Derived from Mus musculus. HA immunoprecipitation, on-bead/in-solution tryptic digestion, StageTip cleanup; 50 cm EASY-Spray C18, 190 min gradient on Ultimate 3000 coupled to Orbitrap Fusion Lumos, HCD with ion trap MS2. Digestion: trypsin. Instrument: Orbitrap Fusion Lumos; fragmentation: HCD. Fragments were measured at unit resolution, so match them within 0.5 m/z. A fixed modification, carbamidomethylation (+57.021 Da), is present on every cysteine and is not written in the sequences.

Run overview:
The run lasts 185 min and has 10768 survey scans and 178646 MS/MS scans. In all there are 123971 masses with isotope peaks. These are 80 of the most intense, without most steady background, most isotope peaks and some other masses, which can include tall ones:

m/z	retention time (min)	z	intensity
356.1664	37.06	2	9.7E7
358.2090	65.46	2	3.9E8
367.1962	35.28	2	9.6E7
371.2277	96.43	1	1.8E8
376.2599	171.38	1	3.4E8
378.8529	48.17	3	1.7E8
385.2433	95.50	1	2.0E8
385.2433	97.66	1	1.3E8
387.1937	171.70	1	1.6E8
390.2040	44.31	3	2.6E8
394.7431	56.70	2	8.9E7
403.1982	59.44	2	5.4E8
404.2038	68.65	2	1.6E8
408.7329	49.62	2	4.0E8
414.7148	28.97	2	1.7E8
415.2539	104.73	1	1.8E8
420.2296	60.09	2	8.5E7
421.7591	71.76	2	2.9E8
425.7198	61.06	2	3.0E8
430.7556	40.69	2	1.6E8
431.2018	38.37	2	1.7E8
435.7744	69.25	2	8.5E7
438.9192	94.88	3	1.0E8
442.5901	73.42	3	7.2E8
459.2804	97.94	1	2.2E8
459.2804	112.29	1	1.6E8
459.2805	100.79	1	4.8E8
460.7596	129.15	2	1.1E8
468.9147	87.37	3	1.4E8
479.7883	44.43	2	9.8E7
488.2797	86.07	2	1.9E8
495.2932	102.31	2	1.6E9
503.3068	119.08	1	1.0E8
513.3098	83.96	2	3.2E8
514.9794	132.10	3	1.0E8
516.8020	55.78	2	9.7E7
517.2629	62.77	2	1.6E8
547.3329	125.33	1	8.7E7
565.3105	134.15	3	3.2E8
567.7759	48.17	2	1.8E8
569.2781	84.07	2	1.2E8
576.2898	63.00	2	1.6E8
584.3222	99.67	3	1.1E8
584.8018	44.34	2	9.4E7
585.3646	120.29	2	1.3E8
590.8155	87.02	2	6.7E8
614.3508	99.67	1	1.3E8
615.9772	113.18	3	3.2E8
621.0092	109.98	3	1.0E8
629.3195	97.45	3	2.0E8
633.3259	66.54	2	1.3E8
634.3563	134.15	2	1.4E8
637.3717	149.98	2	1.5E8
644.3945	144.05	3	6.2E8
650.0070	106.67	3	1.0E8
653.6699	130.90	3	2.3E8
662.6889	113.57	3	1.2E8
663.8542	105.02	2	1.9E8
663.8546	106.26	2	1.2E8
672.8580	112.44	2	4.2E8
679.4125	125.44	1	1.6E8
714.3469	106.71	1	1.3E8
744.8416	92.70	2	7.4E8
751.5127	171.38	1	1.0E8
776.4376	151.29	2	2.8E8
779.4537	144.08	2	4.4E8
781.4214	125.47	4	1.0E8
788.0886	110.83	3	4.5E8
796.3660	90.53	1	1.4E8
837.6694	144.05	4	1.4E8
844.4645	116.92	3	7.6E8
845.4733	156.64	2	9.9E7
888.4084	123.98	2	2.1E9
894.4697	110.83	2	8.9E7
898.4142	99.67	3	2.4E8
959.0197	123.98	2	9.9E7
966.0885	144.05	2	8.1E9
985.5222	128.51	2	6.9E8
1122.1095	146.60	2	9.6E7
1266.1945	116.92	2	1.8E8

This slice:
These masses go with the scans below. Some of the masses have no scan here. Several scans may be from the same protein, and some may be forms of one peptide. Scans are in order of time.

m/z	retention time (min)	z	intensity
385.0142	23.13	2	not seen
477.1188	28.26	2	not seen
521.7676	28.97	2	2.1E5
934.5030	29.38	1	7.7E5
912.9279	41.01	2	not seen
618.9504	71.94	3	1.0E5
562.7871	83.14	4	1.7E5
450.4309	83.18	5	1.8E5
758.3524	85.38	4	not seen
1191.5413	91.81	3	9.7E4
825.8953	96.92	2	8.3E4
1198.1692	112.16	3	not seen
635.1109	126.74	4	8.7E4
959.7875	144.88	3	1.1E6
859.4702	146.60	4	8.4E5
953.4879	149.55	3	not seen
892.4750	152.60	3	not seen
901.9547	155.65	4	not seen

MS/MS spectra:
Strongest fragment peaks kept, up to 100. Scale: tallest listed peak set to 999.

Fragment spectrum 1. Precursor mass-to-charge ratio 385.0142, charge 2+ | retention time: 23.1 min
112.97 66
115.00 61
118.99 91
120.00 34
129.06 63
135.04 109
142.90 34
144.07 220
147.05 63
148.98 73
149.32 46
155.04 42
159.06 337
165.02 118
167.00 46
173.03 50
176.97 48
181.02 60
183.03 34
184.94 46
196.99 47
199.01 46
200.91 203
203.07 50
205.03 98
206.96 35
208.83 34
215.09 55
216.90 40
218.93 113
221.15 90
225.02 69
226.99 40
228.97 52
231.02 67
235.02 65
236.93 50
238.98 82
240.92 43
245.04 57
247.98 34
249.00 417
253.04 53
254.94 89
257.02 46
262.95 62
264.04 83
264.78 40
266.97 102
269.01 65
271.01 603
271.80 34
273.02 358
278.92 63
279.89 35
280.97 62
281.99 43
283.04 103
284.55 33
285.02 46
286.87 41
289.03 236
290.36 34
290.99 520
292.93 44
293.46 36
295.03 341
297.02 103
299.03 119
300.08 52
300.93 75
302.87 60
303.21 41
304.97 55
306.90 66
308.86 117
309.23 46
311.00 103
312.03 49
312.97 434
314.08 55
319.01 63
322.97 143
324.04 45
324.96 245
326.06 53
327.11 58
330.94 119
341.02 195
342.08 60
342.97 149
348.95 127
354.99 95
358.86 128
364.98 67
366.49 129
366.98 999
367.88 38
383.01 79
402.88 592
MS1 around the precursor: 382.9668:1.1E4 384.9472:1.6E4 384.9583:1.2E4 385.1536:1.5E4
Rank 1: no peptide assigned

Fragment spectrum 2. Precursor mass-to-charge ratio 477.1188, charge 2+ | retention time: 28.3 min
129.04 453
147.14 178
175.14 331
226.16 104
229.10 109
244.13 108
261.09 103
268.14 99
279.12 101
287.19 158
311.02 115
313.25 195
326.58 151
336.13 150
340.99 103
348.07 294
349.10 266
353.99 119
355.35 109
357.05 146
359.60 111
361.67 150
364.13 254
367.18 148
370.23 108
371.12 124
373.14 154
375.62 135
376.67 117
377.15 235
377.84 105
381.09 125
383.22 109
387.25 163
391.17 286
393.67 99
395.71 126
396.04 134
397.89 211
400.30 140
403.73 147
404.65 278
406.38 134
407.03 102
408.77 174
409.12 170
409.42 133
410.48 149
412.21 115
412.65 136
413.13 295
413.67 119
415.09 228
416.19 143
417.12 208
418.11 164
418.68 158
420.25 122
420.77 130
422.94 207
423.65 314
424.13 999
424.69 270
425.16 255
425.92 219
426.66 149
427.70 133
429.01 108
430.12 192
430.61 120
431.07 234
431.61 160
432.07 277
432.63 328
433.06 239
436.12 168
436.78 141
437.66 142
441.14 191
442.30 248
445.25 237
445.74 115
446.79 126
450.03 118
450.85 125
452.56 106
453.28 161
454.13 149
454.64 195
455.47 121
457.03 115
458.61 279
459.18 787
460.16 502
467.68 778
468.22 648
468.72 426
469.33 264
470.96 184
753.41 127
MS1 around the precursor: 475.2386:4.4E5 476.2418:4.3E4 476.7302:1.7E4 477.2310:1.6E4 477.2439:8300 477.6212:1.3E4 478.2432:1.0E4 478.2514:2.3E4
Rank 1: unidentified

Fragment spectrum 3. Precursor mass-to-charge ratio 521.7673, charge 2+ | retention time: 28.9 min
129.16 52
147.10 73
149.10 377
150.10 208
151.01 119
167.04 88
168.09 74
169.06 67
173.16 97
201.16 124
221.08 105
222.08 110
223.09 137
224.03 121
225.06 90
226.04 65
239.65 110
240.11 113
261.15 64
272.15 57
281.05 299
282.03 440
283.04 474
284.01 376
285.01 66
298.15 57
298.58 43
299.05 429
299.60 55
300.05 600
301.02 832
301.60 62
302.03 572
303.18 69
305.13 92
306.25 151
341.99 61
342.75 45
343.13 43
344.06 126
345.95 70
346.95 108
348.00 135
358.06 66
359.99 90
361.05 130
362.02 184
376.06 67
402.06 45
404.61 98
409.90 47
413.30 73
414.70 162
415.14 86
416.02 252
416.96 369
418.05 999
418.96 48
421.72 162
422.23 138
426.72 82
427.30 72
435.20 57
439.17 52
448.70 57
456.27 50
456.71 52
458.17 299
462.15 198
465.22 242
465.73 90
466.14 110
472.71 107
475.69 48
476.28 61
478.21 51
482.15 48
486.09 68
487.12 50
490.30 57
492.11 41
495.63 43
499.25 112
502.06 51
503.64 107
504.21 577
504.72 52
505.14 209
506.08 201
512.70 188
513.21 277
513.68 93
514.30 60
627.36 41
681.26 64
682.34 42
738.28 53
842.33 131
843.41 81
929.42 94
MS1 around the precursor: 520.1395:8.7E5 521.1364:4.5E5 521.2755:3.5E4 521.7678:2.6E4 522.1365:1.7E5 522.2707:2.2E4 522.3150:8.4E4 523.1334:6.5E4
Rank 1: LSSQQHTNK
Confidence in the match: high, 90%
Protein: Midasin (Mdn1, A2ANY6)
Fragment annotation:
  129.16 y1-H2O+
  147.10 y1+
  173.16 a2+
  201.16 b2+
  261.15 y2+
  362.02 y3+
  416.02 b4+
  421.72 y7++
  465.22 y8++
  482.15 y4-NH3+
  499.25 y4+
  512.70 precursor-H2O++
  627.36 y5+
  681.26 b6+
  738.28 y6-NH3+
  842.33 y7+
  843.41 y7+ iso1
  929.42 y8+

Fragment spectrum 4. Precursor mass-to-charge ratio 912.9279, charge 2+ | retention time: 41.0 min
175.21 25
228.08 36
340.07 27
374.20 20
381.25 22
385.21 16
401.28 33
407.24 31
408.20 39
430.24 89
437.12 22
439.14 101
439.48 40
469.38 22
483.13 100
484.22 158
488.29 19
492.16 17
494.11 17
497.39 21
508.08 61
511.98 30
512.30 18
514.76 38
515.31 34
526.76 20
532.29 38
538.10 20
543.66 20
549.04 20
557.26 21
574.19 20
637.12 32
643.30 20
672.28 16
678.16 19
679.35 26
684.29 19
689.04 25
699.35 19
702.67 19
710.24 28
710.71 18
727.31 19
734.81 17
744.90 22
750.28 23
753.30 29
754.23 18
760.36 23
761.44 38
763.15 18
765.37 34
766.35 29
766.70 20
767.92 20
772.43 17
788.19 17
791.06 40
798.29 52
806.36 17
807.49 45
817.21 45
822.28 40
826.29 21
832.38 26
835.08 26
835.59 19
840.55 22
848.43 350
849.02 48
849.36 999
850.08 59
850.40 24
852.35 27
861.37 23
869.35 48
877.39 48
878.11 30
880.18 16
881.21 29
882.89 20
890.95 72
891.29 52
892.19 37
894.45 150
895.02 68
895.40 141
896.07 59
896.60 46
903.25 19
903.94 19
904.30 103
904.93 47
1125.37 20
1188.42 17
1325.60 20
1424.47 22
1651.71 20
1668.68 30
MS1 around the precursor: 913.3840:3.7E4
Rank 1: TTTPHQETENERPER
Confidence in the match: high, 90%
Protein: Midasin (Mdn1, A2ANY6)
Fragment annotation:
  557.26 y4+

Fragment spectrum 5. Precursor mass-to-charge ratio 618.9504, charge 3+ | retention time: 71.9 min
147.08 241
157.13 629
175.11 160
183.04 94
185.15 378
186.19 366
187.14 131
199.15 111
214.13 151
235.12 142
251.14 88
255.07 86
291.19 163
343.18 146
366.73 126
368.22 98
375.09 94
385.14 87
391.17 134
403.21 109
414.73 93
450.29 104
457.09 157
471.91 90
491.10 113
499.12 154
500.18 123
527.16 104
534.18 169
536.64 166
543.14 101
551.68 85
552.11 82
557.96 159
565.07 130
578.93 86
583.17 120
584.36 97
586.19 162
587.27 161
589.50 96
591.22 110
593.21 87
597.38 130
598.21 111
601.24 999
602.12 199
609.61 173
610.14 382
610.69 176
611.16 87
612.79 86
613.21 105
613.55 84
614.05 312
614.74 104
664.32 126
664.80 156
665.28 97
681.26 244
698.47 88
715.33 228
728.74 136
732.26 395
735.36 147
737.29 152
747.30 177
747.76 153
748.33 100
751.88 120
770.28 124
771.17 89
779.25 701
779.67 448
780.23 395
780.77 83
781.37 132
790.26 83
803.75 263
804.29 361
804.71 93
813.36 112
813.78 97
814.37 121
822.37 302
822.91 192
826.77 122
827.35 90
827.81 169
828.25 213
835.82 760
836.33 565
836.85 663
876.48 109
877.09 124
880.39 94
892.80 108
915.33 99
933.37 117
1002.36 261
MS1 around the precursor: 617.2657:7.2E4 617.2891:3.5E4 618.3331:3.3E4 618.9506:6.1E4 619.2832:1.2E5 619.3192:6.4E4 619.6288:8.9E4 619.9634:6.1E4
Rank 1: ALITEHQSFM(ox)EEM(ox)TR
Confidence in the match: very high, 99%
Protein: Microtubule-actin cross-linking factor 1, isoforms 1/2/3/4 (Macf1, Q9QXZ0)
Fragment annotation:
  157.13 a2+ or y1-H2O+
  175.11 y1+
  185.15 b2+
  552.11 y4+
  613.21 precursor-H2O+++
  664.32 y10++ or y5-NH3+
  681.26 y5+
  728.74 y11++
  779.25 y12++
  828.25 y6+
  835.82 y13++
  880.39 b8+

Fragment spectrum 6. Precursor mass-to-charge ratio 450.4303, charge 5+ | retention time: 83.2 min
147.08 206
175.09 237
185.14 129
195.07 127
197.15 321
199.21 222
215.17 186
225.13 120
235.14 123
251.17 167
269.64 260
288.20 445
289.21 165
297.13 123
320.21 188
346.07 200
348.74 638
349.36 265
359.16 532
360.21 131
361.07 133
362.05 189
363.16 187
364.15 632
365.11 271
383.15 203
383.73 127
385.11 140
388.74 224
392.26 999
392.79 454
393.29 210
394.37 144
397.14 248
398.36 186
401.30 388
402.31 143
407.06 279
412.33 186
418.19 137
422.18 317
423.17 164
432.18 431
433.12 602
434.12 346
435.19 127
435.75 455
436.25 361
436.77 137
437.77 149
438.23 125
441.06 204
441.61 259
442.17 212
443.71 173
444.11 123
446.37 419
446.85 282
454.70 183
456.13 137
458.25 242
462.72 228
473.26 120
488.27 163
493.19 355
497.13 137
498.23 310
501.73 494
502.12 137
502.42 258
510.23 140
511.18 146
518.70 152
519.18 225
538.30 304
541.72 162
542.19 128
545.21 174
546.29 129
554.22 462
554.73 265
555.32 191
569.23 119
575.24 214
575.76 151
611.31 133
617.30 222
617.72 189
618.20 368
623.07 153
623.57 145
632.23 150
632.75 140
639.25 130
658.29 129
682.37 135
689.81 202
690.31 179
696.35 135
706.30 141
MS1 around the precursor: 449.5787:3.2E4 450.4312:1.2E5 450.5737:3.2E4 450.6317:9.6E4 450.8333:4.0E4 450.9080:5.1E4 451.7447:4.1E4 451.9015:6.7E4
Rank 1: LLHPFHEQFNDSSGTHILR
Confidence in the match: very high, 99%
Protein: Midasin (Mdn1, A2ANY6)
Fragment annotation:
  175.09 y1+
  288.20 y2+
  364.15 b3+
  401.30 y3+
  402.31 y3+ iso1
  422.18 b10+++
  493.19 y9++
  501.73 b8++
  538.30 y4+
  575.24 b9++
  639.25 y5+
  689.81 b11++
  696.35 y6+

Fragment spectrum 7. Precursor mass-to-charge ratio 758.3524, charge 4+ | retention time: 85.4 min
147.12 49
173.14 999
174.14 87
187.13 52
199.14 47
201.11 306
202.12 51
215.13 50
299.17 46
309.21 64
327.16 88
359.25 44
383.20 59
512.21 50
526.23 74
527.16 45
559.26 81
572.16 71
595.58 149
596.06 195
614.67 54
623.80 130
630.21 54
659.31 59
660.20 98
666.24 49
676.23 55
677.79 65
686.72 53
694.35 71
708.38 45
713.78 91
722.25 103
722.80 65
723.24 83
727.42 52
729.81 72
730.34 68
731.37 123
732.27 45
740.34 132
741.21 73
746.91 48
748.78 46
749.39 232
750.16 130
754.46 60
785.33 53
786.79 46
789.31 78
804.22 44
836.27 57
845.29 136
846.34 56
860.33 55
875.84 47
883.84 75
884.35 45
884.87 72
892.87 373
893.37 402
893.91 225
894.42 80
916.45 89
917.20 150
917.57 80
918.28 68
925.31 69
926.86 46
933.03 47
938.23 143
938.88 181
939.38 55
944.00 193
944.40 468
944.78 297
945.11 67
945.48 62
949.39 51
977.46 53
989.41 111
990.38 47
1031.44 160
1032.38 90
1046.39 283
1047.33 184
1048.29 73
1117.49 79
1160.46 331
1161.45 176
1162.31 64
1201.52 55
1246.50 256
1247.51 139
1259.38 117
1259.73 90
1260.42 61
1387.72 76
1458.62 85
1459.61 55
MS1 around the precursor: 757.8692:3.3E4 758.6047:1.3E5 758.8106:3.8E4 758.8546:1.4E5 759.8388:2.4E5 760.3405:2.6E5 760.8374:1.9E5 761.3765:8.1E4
Rank 1: TVGTDRETEQEPTQAQVEDADAFEHVK
Confidence in the match: very high, 99%
Protein: Midasin (Mdn1, A2ANY6)
Fragment annotation:
  147.12 y1+
  173.14 a2+
  201.11 b2+
  359.25 b4+
  383.20 y3+
  512.21 y4+
  559.26 b10++
  595.58 y16+++
  623.80 b11++
  659.31 y5+
  694.35 y12++
  713.78 b13-H2O++
  722.80 b13++
  729.81 y13++
  730.34 y6+
  731.37 a7+
  786.79 b14++
  845.29 y7+
  846.34 y7+ iso1
  860.33 b8+
  893.37 y16++
  916.45 y8+
  944.40 y25+++
  989.41 b9+
  990.38 b9+ iso1
  1031.44 y9+
  1032.38 y9+ iso1
  1117.49 b10+
  1160.46 y10+
  1161.45 y10+ iso1
  1246.50 b11+
  1247.51 b11+ iso1
  1259.73 y11+ or b23++
  1458.62 y13+
  1459.61 y13+ iso1

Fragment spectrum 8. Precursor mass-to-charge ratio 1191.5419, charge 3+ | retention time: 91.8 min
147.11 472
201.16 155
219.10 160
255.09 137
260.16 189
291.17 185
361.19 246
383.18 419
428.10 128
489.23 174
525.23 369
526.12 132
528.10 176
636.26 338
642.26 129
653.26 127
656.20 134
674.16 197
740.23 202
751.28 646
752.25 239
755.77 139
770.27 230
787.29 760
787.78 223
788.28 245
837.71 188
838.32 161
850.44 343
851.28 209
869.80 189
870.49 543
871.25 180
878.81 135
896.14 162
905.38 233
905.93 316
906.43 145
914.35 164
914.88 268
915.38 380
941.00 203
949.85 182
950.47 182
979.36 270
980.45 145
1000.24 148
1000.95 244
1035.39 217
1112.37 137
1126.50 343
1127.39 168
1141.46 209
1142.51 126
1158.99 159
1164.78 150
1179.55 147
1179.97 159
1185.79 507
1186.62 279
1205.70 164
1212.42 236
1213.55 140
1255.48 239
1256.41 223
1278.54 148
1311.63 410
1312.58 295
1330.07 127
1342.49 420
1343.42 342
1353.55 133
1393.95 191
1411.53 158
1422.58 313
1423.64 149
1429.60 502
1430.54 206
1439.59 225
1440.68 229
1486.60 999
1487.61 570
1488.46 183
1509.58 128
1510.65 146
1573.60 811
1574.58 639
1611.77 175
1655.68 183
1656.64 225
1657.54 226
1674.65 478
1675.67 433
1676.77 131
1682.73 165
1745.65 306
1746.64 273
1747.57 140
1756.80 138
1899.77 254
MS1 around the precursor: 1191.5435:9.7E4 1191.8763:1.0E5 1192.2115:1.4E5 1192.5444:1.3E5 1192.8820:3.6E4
Rank 1: AEDTEQLKPEAVQSETAATSGSSEM(ox)EVDM(ox)QTLK
Confidence in the match: very high, 99%
Protein: Midasin (Mdn1, A2ANY6)
Fragment annotation:
  147.11 y1+
  201.16 b2+
  260.16 y2+
  361.19 y3+
  489.23 y4+
  528.10 b5-H2O+
  636.26 y5+
  656.20 b6-H2O+ or b12++
  674.16 b6+
  751.28 y6+
  752.25 y6+ iso1
  770.27 b7-NH3+
  787.29 b7+
  850.44 y7+
  851.28 y7+ iso1
  878.81 b16++
  905.38 b17-H2O++
  914.88 b17++
  915.38 b8+
  941.00 b18-H2O++
  949.85 b18++
  979.36 y8+
  980.45 y8+ iso1
  1000.95 b19++
  1126.50 y9+
  1127.39 y9+ iso1
  1141.46 b10+
  1142.51 b10+ iso1
  1185.79 precursor-H2O+++
  1212.42 b11+
  1213.55 b11+ iso1
  1255.48 y10+
  1256.41 y10+ iso1
  1311.63 b12+
  1312.58 b12+ iso1
  1330.07 y25++
  1342.49 y11+
  1343.42 y11+ iso1
  1393.95 y26++
  1411.53 b27++ or y12-H2O+
  1422.58 b13-NH3+
  1423.64 b13-NH3+ iso1
  1429.60 y12+
  1430.54 y12+ iso1
  1439.59 b13+
  1440.68 b13+ iso1
  1486.60 y13+
  1487.61 y13+ iso1
  1573.60 y14+
  1574.58 y14+ iso1
  1655.68 b15+
  1656.64 y15-H2O+
  1657.54 y15-H2O+ iso1
  1674.65 y15+
  1675.67 y15+ iso1
  1745.65 y16+
  1746.64 y16+ iso1
  1756.80 b16+
  1899.77 y18-H2O+

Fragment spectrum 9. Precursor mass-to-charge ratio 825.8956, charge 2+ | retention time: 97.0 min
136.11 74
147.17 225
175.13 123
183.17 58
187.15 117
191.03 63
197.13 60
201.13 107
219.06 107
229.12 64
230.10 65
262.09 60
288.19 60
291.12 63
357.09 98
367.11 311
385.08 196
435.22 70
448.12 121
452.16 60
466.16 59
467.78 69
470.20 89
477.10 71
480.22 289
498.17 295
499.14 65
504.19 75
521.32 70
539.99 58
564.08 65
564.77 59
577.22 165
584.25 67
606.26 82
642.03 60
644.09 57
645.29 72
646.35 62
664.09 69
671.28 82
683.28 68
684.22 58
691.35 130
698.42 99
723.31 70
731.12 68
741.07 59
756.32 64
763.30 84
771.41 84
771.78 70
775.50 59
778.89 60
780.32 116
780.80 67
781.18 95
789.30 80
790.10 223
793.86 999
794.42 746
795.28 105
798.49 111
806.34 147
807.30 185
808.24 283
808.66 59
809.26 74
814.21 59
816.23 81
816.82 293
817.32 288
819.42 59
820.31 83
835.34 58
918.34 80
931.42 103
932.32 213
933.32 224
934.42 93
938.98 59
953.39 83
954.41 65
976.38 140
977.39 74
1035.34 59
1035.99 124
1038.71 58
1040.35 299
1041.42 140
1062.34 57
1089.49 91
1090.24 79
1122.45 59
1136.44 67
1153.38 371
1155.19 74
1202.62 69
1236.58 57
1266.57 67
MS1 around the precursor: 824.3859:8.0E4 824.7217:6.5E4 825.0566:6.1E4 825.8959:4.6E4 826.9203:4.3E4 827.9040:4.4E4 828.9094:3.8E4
Rank 1: (pyro)-QTATILSM(ox)DKDCLR
Confidence in the match: very high, 99%
Protein: GTP-binding protein 1 (Gtpbp1, O08582)
Fragment annotation:
  175.13 y1+
  288.19 y2+
  357.09 a4+
  367.11 b4-H2O+
  385.08 b4+
  448.12 y3+
  470.20 a5+
  477.10 y7++
  480.22 b5-H2O+
  498.17 b5+
  499.14 b5+ iso1
  577.22 y9++
  691.35 y5+
  698.42 b7+
  789.30 y6-NH3+
  806.34 y6+
  816.82 precursor-H2O++
  932.32 a9+
  953.39 y7+
  1040.35 y8+
  1041.42 y8+ iso1
  1136.44 y9-NH3+
  1153.38 y9+
  1266.57 y10+

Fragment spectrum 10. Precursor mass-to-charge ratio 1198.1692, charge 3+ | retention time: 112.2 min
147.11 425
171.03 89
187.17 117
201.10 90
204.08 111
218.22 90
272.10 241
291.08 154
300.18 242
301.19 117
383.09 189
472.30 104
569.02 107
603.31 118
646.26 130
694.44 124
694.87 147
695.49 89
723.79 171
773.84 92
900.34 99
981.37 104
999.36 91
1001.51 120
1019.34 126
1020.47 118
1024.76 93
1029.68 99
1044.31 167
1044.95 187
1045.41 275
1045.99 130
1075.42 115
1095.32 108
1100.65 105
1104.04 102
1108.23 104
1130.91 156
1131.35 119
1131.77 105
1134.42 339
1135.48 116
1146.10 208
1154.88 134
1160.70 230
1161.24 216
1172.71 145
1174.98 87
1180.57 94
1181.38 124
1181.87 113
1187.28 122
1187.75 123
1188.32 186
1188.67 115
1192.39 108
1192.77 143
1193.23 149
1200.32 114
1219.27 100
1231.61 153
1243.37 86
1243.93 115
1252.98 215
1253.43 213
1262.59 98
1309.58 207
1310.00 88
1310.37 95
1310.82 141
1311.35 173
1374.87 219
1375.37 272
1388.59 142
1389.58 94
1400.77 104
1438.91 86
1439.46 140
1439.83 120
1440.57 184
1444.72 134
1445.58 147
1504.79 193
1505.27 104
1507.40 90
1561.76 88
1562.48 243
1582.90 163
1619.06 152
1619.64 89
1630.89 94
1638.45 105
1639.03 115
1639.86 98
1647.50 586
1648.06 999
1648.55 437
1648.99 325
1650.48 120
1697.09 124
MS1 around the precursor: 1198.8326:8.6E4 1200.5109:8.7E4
Rank 1: LWGDDEEEDEDGDGRAEETGPGVDEEDSELVAK
Confidence in the match: very high, 99%
Protein: Midasin (Mdn1, A2ANY6)
Fragment annotation:
  147.11 y1+
  201.10 y2-NH3+
  218.22 y2+
  272.10 a2+
  300.18 b2+
  472.30 b4+
  646.26 y6+
  694.44 y13++
  1001.51 y9-H2O+
  1019.34 y9+
  1024.76 b18++
  1044.95 y20++
  1134.42 y10+
  1135.48 y10+ iso1
  1160.70 y32+++
  1180.57 b22++
  1188.32 y23++
  1192.39 precursor-H2O+++
  1200.32 b10-H2O+
  1252.98 y24++
  1310.00 y25++
  1374.87 y26++
  1439.46 y27++
  1444.72 y14+
  1445.58 y14+ iso1
  1562.48 b14+
  1647.50 y31++

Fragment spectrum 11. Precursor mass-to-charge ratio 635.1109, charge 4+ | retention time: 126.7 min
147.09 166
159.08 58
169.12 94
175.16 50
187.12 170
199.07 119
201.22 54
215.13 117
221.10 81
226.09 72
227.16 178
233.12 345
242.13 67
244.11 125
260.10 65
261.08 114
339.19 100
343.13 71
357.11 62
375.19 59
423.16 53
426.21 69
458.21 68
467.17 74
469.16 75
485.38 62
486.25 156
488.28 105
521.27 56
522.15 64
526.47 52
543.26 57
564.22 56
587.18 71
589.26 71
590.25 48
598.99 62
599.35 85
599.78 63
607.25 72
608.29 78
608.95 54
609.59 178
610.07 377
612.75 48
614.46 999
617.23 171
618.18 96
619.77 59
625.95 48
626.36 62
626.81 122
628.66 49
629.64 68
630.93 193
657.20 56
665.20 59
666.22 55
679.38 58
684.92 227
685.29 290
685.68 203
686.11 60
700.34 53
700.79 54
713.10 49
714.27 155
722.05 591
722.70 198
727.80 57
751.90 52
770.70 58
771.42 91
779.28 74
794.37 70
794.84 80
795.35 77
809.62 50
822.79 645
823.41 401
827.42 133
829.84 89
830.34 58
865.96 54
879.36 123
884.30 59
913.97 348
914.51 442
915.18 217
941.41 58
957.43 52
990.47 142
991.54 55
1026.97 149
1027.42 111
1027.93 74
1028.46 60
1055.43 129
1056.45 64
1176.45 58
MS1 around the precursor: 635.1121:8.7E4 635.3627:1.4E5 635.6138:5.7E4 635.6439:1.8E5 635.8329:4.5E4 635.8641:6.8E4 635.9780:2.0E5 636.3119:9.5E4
Rank 1: AATLQPEPAASTALHHAVALVLLSR
Confidence in the match: very high, 99%
Protein: RNA polymerase II-associated protein 1 (Rpap1, Q80TE0)
Fragment annotation:
  175.16 y1+
  226.09 b3-H2O+
  244.11 b3+
  339.19 b4-H2O+
  375.19 y3+
  485.38 b5+
  488.28 y4+
  610.07 y18+++
  630.93 precursor-H2O++++
  685.29 y20+++
  771.42 y7+
  794.84 y15++
  822.79 y24+++
  829.84 y16++
  879.36 b9+
  914.51 y18++
  1026.97 y20++

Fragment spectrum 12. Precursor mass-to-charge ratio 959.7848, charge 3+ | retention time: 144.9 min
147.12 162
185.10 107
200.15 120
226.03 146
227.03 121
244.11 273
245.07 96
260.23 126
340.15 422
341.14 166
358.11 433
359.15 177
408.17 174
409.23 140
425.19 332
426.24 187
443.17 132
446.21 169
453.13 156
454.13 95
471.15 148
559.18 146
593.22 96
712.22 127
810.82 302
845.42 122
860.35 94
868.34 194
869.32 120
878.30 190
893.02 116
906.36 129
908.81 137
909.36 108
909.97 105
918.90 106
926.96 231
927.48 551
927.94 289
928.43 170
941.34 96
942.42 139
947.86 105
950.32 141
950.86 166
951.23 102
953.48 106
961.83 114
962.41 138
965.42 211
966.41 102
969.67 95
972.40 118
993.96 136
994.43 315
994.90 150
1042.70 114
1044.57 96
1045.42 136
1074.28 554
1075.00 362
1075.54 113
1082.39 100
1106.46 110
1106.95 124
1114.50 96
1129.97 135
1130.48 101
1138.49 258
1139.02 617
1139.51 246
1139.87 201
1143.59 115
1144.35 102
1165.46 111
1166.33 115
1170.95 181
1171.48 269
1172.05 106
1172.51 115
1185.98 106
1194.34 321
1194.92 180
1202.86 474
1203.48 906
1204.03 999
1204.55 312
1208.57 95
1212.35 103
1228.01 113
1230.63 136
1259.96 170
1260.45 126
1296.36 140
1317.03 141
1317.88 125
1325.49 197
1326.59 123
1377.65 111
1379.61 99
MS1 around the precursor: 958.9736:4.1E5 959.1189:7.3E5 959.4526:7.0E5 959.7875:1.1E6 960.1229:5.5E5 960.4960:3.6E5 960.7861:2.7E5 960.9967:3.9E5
Rank 1: ENNIEECGLEM(ox)YFSVDKEILGEIK via the M+2 peak
Confidence in the match: very high, 99%
Protein: E3 ubiquitin-protein ligase Itchy (Itch, Q8C863)
Fragment annotation:
  147.12 y1+
  226.03 b2-H2O+
  244.11 b2+
  260.23 y2+
  340.15 b3-H2O+
  358.11 b3+
  446.21 y4+
  453.13 b4-H2O+
  471.15 b4+
  559.18 y5+
  994.43 y17++
  1044.57 y9+
  1074.28 y18++
  1139.02 y19++
  1143.59 y10+
  1171.48 b10-NH3+
  1203.48 y20++
  1230.63 y11+
  1259.96 y21++
  1377.65 y12+

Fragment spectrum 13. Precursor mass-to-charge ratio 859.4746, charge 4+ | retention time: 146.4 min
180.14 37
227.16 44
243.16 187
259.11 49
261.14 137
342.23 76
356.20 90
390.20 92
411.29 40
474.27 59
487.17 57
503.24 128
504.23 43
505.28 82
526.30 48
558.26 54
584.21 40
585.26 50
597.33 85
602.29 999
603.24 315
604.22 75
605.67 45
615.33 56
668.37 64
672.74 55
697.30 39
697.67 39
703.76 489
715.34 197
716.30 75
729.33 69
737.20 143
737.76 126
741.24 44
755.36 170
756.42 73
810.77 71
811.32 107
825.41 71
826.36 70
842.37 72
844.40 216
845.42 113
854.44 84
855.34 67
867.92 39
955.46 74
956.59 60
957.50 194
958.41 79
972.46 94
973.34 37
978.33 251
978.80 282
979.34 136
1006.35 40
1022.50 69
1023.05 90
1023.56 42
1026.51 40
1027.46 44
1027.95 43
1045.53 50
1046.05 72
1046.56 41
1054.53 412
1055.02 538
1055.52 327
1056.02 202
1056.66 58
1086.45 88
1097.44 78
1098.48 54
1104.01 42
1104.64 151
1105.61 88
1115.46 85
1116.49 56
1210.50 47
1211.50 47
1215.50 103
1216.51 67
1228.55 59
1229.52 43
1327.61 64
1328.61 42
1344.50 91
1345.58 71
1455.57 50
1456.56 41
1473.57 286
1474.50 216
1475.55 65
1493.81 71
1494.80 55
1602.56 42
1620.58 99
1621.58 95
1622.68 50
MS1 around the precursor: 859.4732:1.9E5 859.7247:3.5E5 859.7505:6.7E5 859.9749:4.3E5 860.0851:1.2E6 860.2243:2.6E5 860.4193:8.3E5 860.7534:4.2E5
Rank 1: IEIM(ox)PELADSLVPM(ox)EIKPGISLATVSAVLHTK
Confidence in the match: high, 90%
Protein: Integrator complex subunit 9 (Ints9, Q8K114)
Fragment annotation:
  243.16 b2+
  356.20 b3+
  503.24 b4+
  504.23 b4+ iso1
  597.33 y5+
  668.37 y6+
  703.76 y20+++
  729.33 b6+
  755.36 y7+
  756.42 y7+ iso1
  811.32 y16++
  842.37 b7+
  854.44 y8+
  867.92 y17++
  955.46 y9+
  978.33 y28+++
  1006.35 y19++
  1026.51 y10+
  1055.02 y20++
  1115.46 b10+
  1116.49 b10+ iso1
  1210.50 b11-H2O+
  1228.55 b11+
  1229.52 b11+ iso1
  1327.61 b12+
  1328.61 b12+ iso1
  1493.81 y15+
  1494.80 y15+ iso1

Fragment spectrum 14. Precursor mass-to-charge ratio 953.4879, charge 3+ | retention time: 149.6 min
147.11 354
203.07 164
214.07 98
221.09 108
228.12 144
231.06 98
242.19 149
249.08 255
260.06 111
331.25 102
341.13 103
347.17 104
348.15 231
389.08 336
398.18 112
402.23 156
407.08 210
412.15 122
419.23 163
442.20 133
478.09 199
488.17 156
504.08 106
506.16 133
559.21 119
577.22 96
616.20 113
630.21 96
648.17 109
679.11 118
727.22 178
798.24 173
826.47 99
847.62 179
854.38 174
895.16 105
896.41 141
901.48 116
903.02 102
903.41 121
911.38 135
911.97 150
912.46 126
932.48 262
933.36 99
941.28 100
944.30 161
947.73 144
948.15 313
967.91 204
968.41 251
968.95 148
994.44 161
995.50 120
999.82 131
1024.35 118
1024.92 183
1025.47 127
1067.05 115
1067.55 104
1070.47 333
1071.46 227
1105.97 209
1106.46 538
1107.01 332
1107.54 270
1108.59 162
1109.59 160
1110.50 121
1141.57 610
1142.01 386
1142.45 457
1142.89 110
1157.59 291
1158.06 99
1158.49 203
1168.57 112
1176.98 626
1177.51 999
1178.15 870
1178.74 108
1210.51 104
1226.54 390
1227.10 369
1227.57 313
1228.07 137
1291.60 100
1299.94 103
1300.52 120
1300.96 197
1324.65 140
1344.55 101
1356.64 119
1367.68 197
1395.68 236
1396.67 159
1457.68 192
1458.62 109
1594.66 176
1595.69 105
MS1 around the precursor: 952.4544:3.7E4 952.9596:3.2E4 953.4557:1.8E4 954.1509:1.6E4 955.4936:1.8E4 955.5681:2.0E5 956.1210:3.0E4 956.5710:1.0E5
Rank 1: SATM(ox)VAAYLIQVHNWSPEEAIEAIAK
Confidence in the match: very high, 99%
Protein: Phosphatidylglycerophosphatase and protein-tyrosine phosphatase 1 (Ptpmt1, Q66GT5)
Fragment annotation:
  147.11 y1+
  260.06 b3+
  331.25 y3+
  389.08 b4-H2O+
  402.23 y4+
  407.08 b4+
  488.17 b5-H2O+
  506.16 b5+
  559.21 b6-H2O+
  577.22 b6+
  630.21 b7-H2O+
  648.17 b7+
  798.24 y14++
  826.47 y8-H2O+
  847.62 y15++
  895.16 b16++
  911.38 y16++
  947.73 precursor-H2O+++
  968.41 y17++
  1024.92 y18++
  1070.47 y10+
  1071.46 y10+ iso1
  1106.46 y19++
  1141.57 y20++
  1157.59 y11+
  1177.51 y21++
  1226.54 y22++
  1300.52 y23++
  1356.64 b25++
  1457.68 y13+
  1458.62 y13+ iso1
  1594.66 y14+
  1595.69 y14+ iso1

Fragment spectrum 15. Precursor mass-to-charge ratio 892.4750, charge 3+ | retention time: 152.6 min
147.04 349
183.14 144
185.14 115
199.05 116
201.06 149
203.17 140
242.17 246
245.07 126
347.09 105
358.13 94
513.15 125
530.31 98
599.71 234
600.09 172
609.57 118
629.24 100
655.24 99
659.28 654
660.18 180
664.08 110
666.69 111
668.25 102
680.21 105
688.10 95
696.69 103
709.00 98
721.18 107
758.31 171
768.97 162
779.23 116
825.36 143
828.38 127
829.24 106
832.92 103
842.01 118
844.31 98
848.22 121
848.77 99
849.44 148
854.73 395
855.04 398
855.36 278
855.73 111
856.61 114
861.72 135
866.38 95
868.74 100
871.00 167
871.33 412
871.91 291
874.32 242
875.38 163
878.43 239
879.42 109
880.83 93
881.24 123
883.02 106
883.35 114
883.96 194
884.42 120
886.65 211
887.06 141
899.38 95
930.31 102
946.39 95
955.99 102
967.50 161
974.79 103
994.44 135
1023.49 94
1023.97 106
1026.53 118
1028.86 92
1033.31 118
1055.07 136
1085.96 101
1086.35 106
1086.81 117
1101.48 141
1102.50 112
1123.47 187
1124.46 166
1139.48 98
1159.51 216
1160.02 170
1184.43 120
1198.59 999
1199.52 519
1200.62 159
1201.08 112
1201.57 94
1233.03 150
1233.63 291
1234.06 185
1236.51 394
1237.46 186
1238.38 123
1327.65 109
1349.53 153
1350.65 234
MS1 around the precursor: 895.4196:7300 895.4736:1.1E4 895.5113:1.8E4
Rank 1: LPFFNM(ox)LDELLKPTELVPQSAEK
Confidence in the match: very high, 99%
Protein: E3 SUMO-protein ligase PIAS4 (Pias4, Q9JM05)
Fragment annotation:
  147.04 y1+
  347.09 y3+
  358.13 b3+
  599.71 y11++ or y16+++
  659.28 y6+
  660.18 y6+ iso1
  664.08 y12++
  758.31 y7+
  855.04 y22+++
  871.33 y8+
  886.65 precursor-H2O+++
  899.38 y16++
  955.99 y17++
  994.44 b8+
  1085.96 y19++
  1101.48 y10+
  1102.50 y10+ iso1
  1123.47 b9+
  1124.46 b9+ iso1
  1159.51 y20++
  1198.59 y11+
  1199.52 y11+ iso1
  1233.03 y21++
  1236.51 b10+
  1237.46 b10+ iso1
  1349.53 b11+

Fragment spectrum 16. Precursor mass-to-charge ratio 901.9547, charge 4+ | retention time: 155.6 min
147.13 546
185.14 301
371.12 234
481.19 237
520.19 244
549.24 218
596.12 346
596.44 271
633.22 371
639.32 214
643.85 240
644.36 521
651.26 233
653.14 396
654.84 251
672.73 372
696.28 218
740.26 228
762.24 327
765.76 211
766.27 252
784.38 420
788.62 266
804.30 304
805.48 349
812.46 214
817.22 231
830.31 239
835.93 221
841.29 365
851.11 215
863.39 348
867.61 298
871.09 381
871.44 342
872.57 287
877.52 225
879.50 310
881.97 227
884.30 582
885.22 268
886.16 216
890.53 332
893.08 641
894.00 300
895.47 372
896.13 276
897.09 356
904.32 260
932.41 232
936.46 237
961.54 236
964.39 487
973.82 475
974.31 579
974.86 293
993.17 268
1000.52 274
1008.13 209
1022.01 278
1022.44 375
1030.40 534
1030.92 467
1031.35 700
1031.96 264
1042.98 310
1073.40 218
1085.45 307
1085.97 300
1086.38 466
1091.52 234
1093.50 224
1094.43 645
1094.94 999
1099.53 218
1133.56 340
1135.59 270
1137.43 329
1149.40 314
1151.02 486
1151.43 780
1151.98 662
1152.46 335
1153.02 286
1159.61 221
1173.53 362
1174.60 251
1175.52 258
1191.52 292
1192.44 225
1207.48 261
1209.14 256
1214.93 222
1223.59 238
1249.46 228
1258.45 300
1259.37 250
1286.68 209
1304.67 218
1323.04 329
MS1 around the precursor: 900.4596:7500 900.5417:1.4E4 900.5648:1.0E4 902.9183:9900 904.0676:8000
Rank 1: GHIVLLQEAETLIQIEEDSTHIICDNDETLR
Confidence in the match: very high, 99%
Protein: Integrator complex subunit 9 (Ints9, Q8K114)
Fragment annotation:
  371.12 y3-H2O+
  481.19 b9++
  520.19 b5+
  596.44 b11++
  633.22 y5+
  653.14 b12++
  805.48 y20+++
  830.31 b15++
  890.53 b8+
  961.54 b9+
  974.31 y16++
  1022.44 y8+
  1030.40 y17++
  1094.94 y18++
  1135.59 y9+
  1151.43 y19++
  1191.52 b11+
  1192.44 b11+ iso1
  1207.48 y20++
  1258.45 y21++
  1286.68 b12-H2O+
  1304.67 b12+
  1323.04 y22++

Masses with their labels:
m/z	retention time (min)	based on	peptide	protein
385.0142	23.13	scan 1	unlabelled	-
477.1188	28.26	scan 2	unlabelled	-
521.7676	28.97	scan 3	LSSQQHTNK	Mdn1
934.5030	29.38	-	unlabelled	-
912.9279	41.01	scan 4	TTTPHQETENERPER	Mdn1
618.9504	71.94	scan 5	ALITEHQSFM(ox)EEM(ox)TR	Macf1
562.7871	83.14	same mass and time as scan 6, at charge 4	LLHPFHEQFNDSSGTHILR	Mdn1
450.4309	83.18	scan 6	LLHPFHEQFNDSSGTHILR	Mdn1
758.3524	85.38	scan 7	TVGTDRETEQEPTQAQVEDADAFEHVK	Mdn1
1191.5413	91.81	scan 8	AEDTEQLKPEAVQSETAATSGSSEM(ox)EVDM(ox)QTLK	Mdn1
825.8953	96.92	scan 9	(pyro)-QTATILSM(ox)DKDCLR	Gtpbp1
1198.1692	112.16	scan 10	LWGDDEEEDEDGDGRAEETGPGVDEEDSELVAK	Mdn1
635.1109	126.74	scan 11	AATLQPEPAASTALHHAVALVLLSR	Rpap1
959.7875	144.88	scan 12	ENNIEECGLEM(ox)YFSVDKEILGEIK via the M+2 peak	Itch
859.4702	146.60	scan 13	IEIM(ox)PELADSLVPM(ox)EIKPGISLATVSAVLHTK	Ints9
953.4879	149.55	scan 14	SATM(ox)VAAYLIQVHNWSPEEAIEAIAK	Ptpmt1
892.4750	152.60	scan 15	LPFFNM(ox)LDELLKPTELVPQSAEK	Pias4
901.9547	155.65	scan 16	GHIVLLQEAETLIQIEEDSTHIICDNDETLR	Ints9

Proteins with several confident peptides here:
- Scans 3, 4, 6, 7, 8 and 10: 6 peptides of Midasin (Mdn1, A2ANY6). These scans cover residues 4773-4805, 5081-5089, 5120-5146, 5194-5226, 5235-5249 and 5427-5445 of its 5589 residues.
- Scans 13 and 16: 2 peptides of Integrator complex subunit 9 (Ints9, Q8K114). These scans cover residues 516-547 and 614-644 of its 658 residues.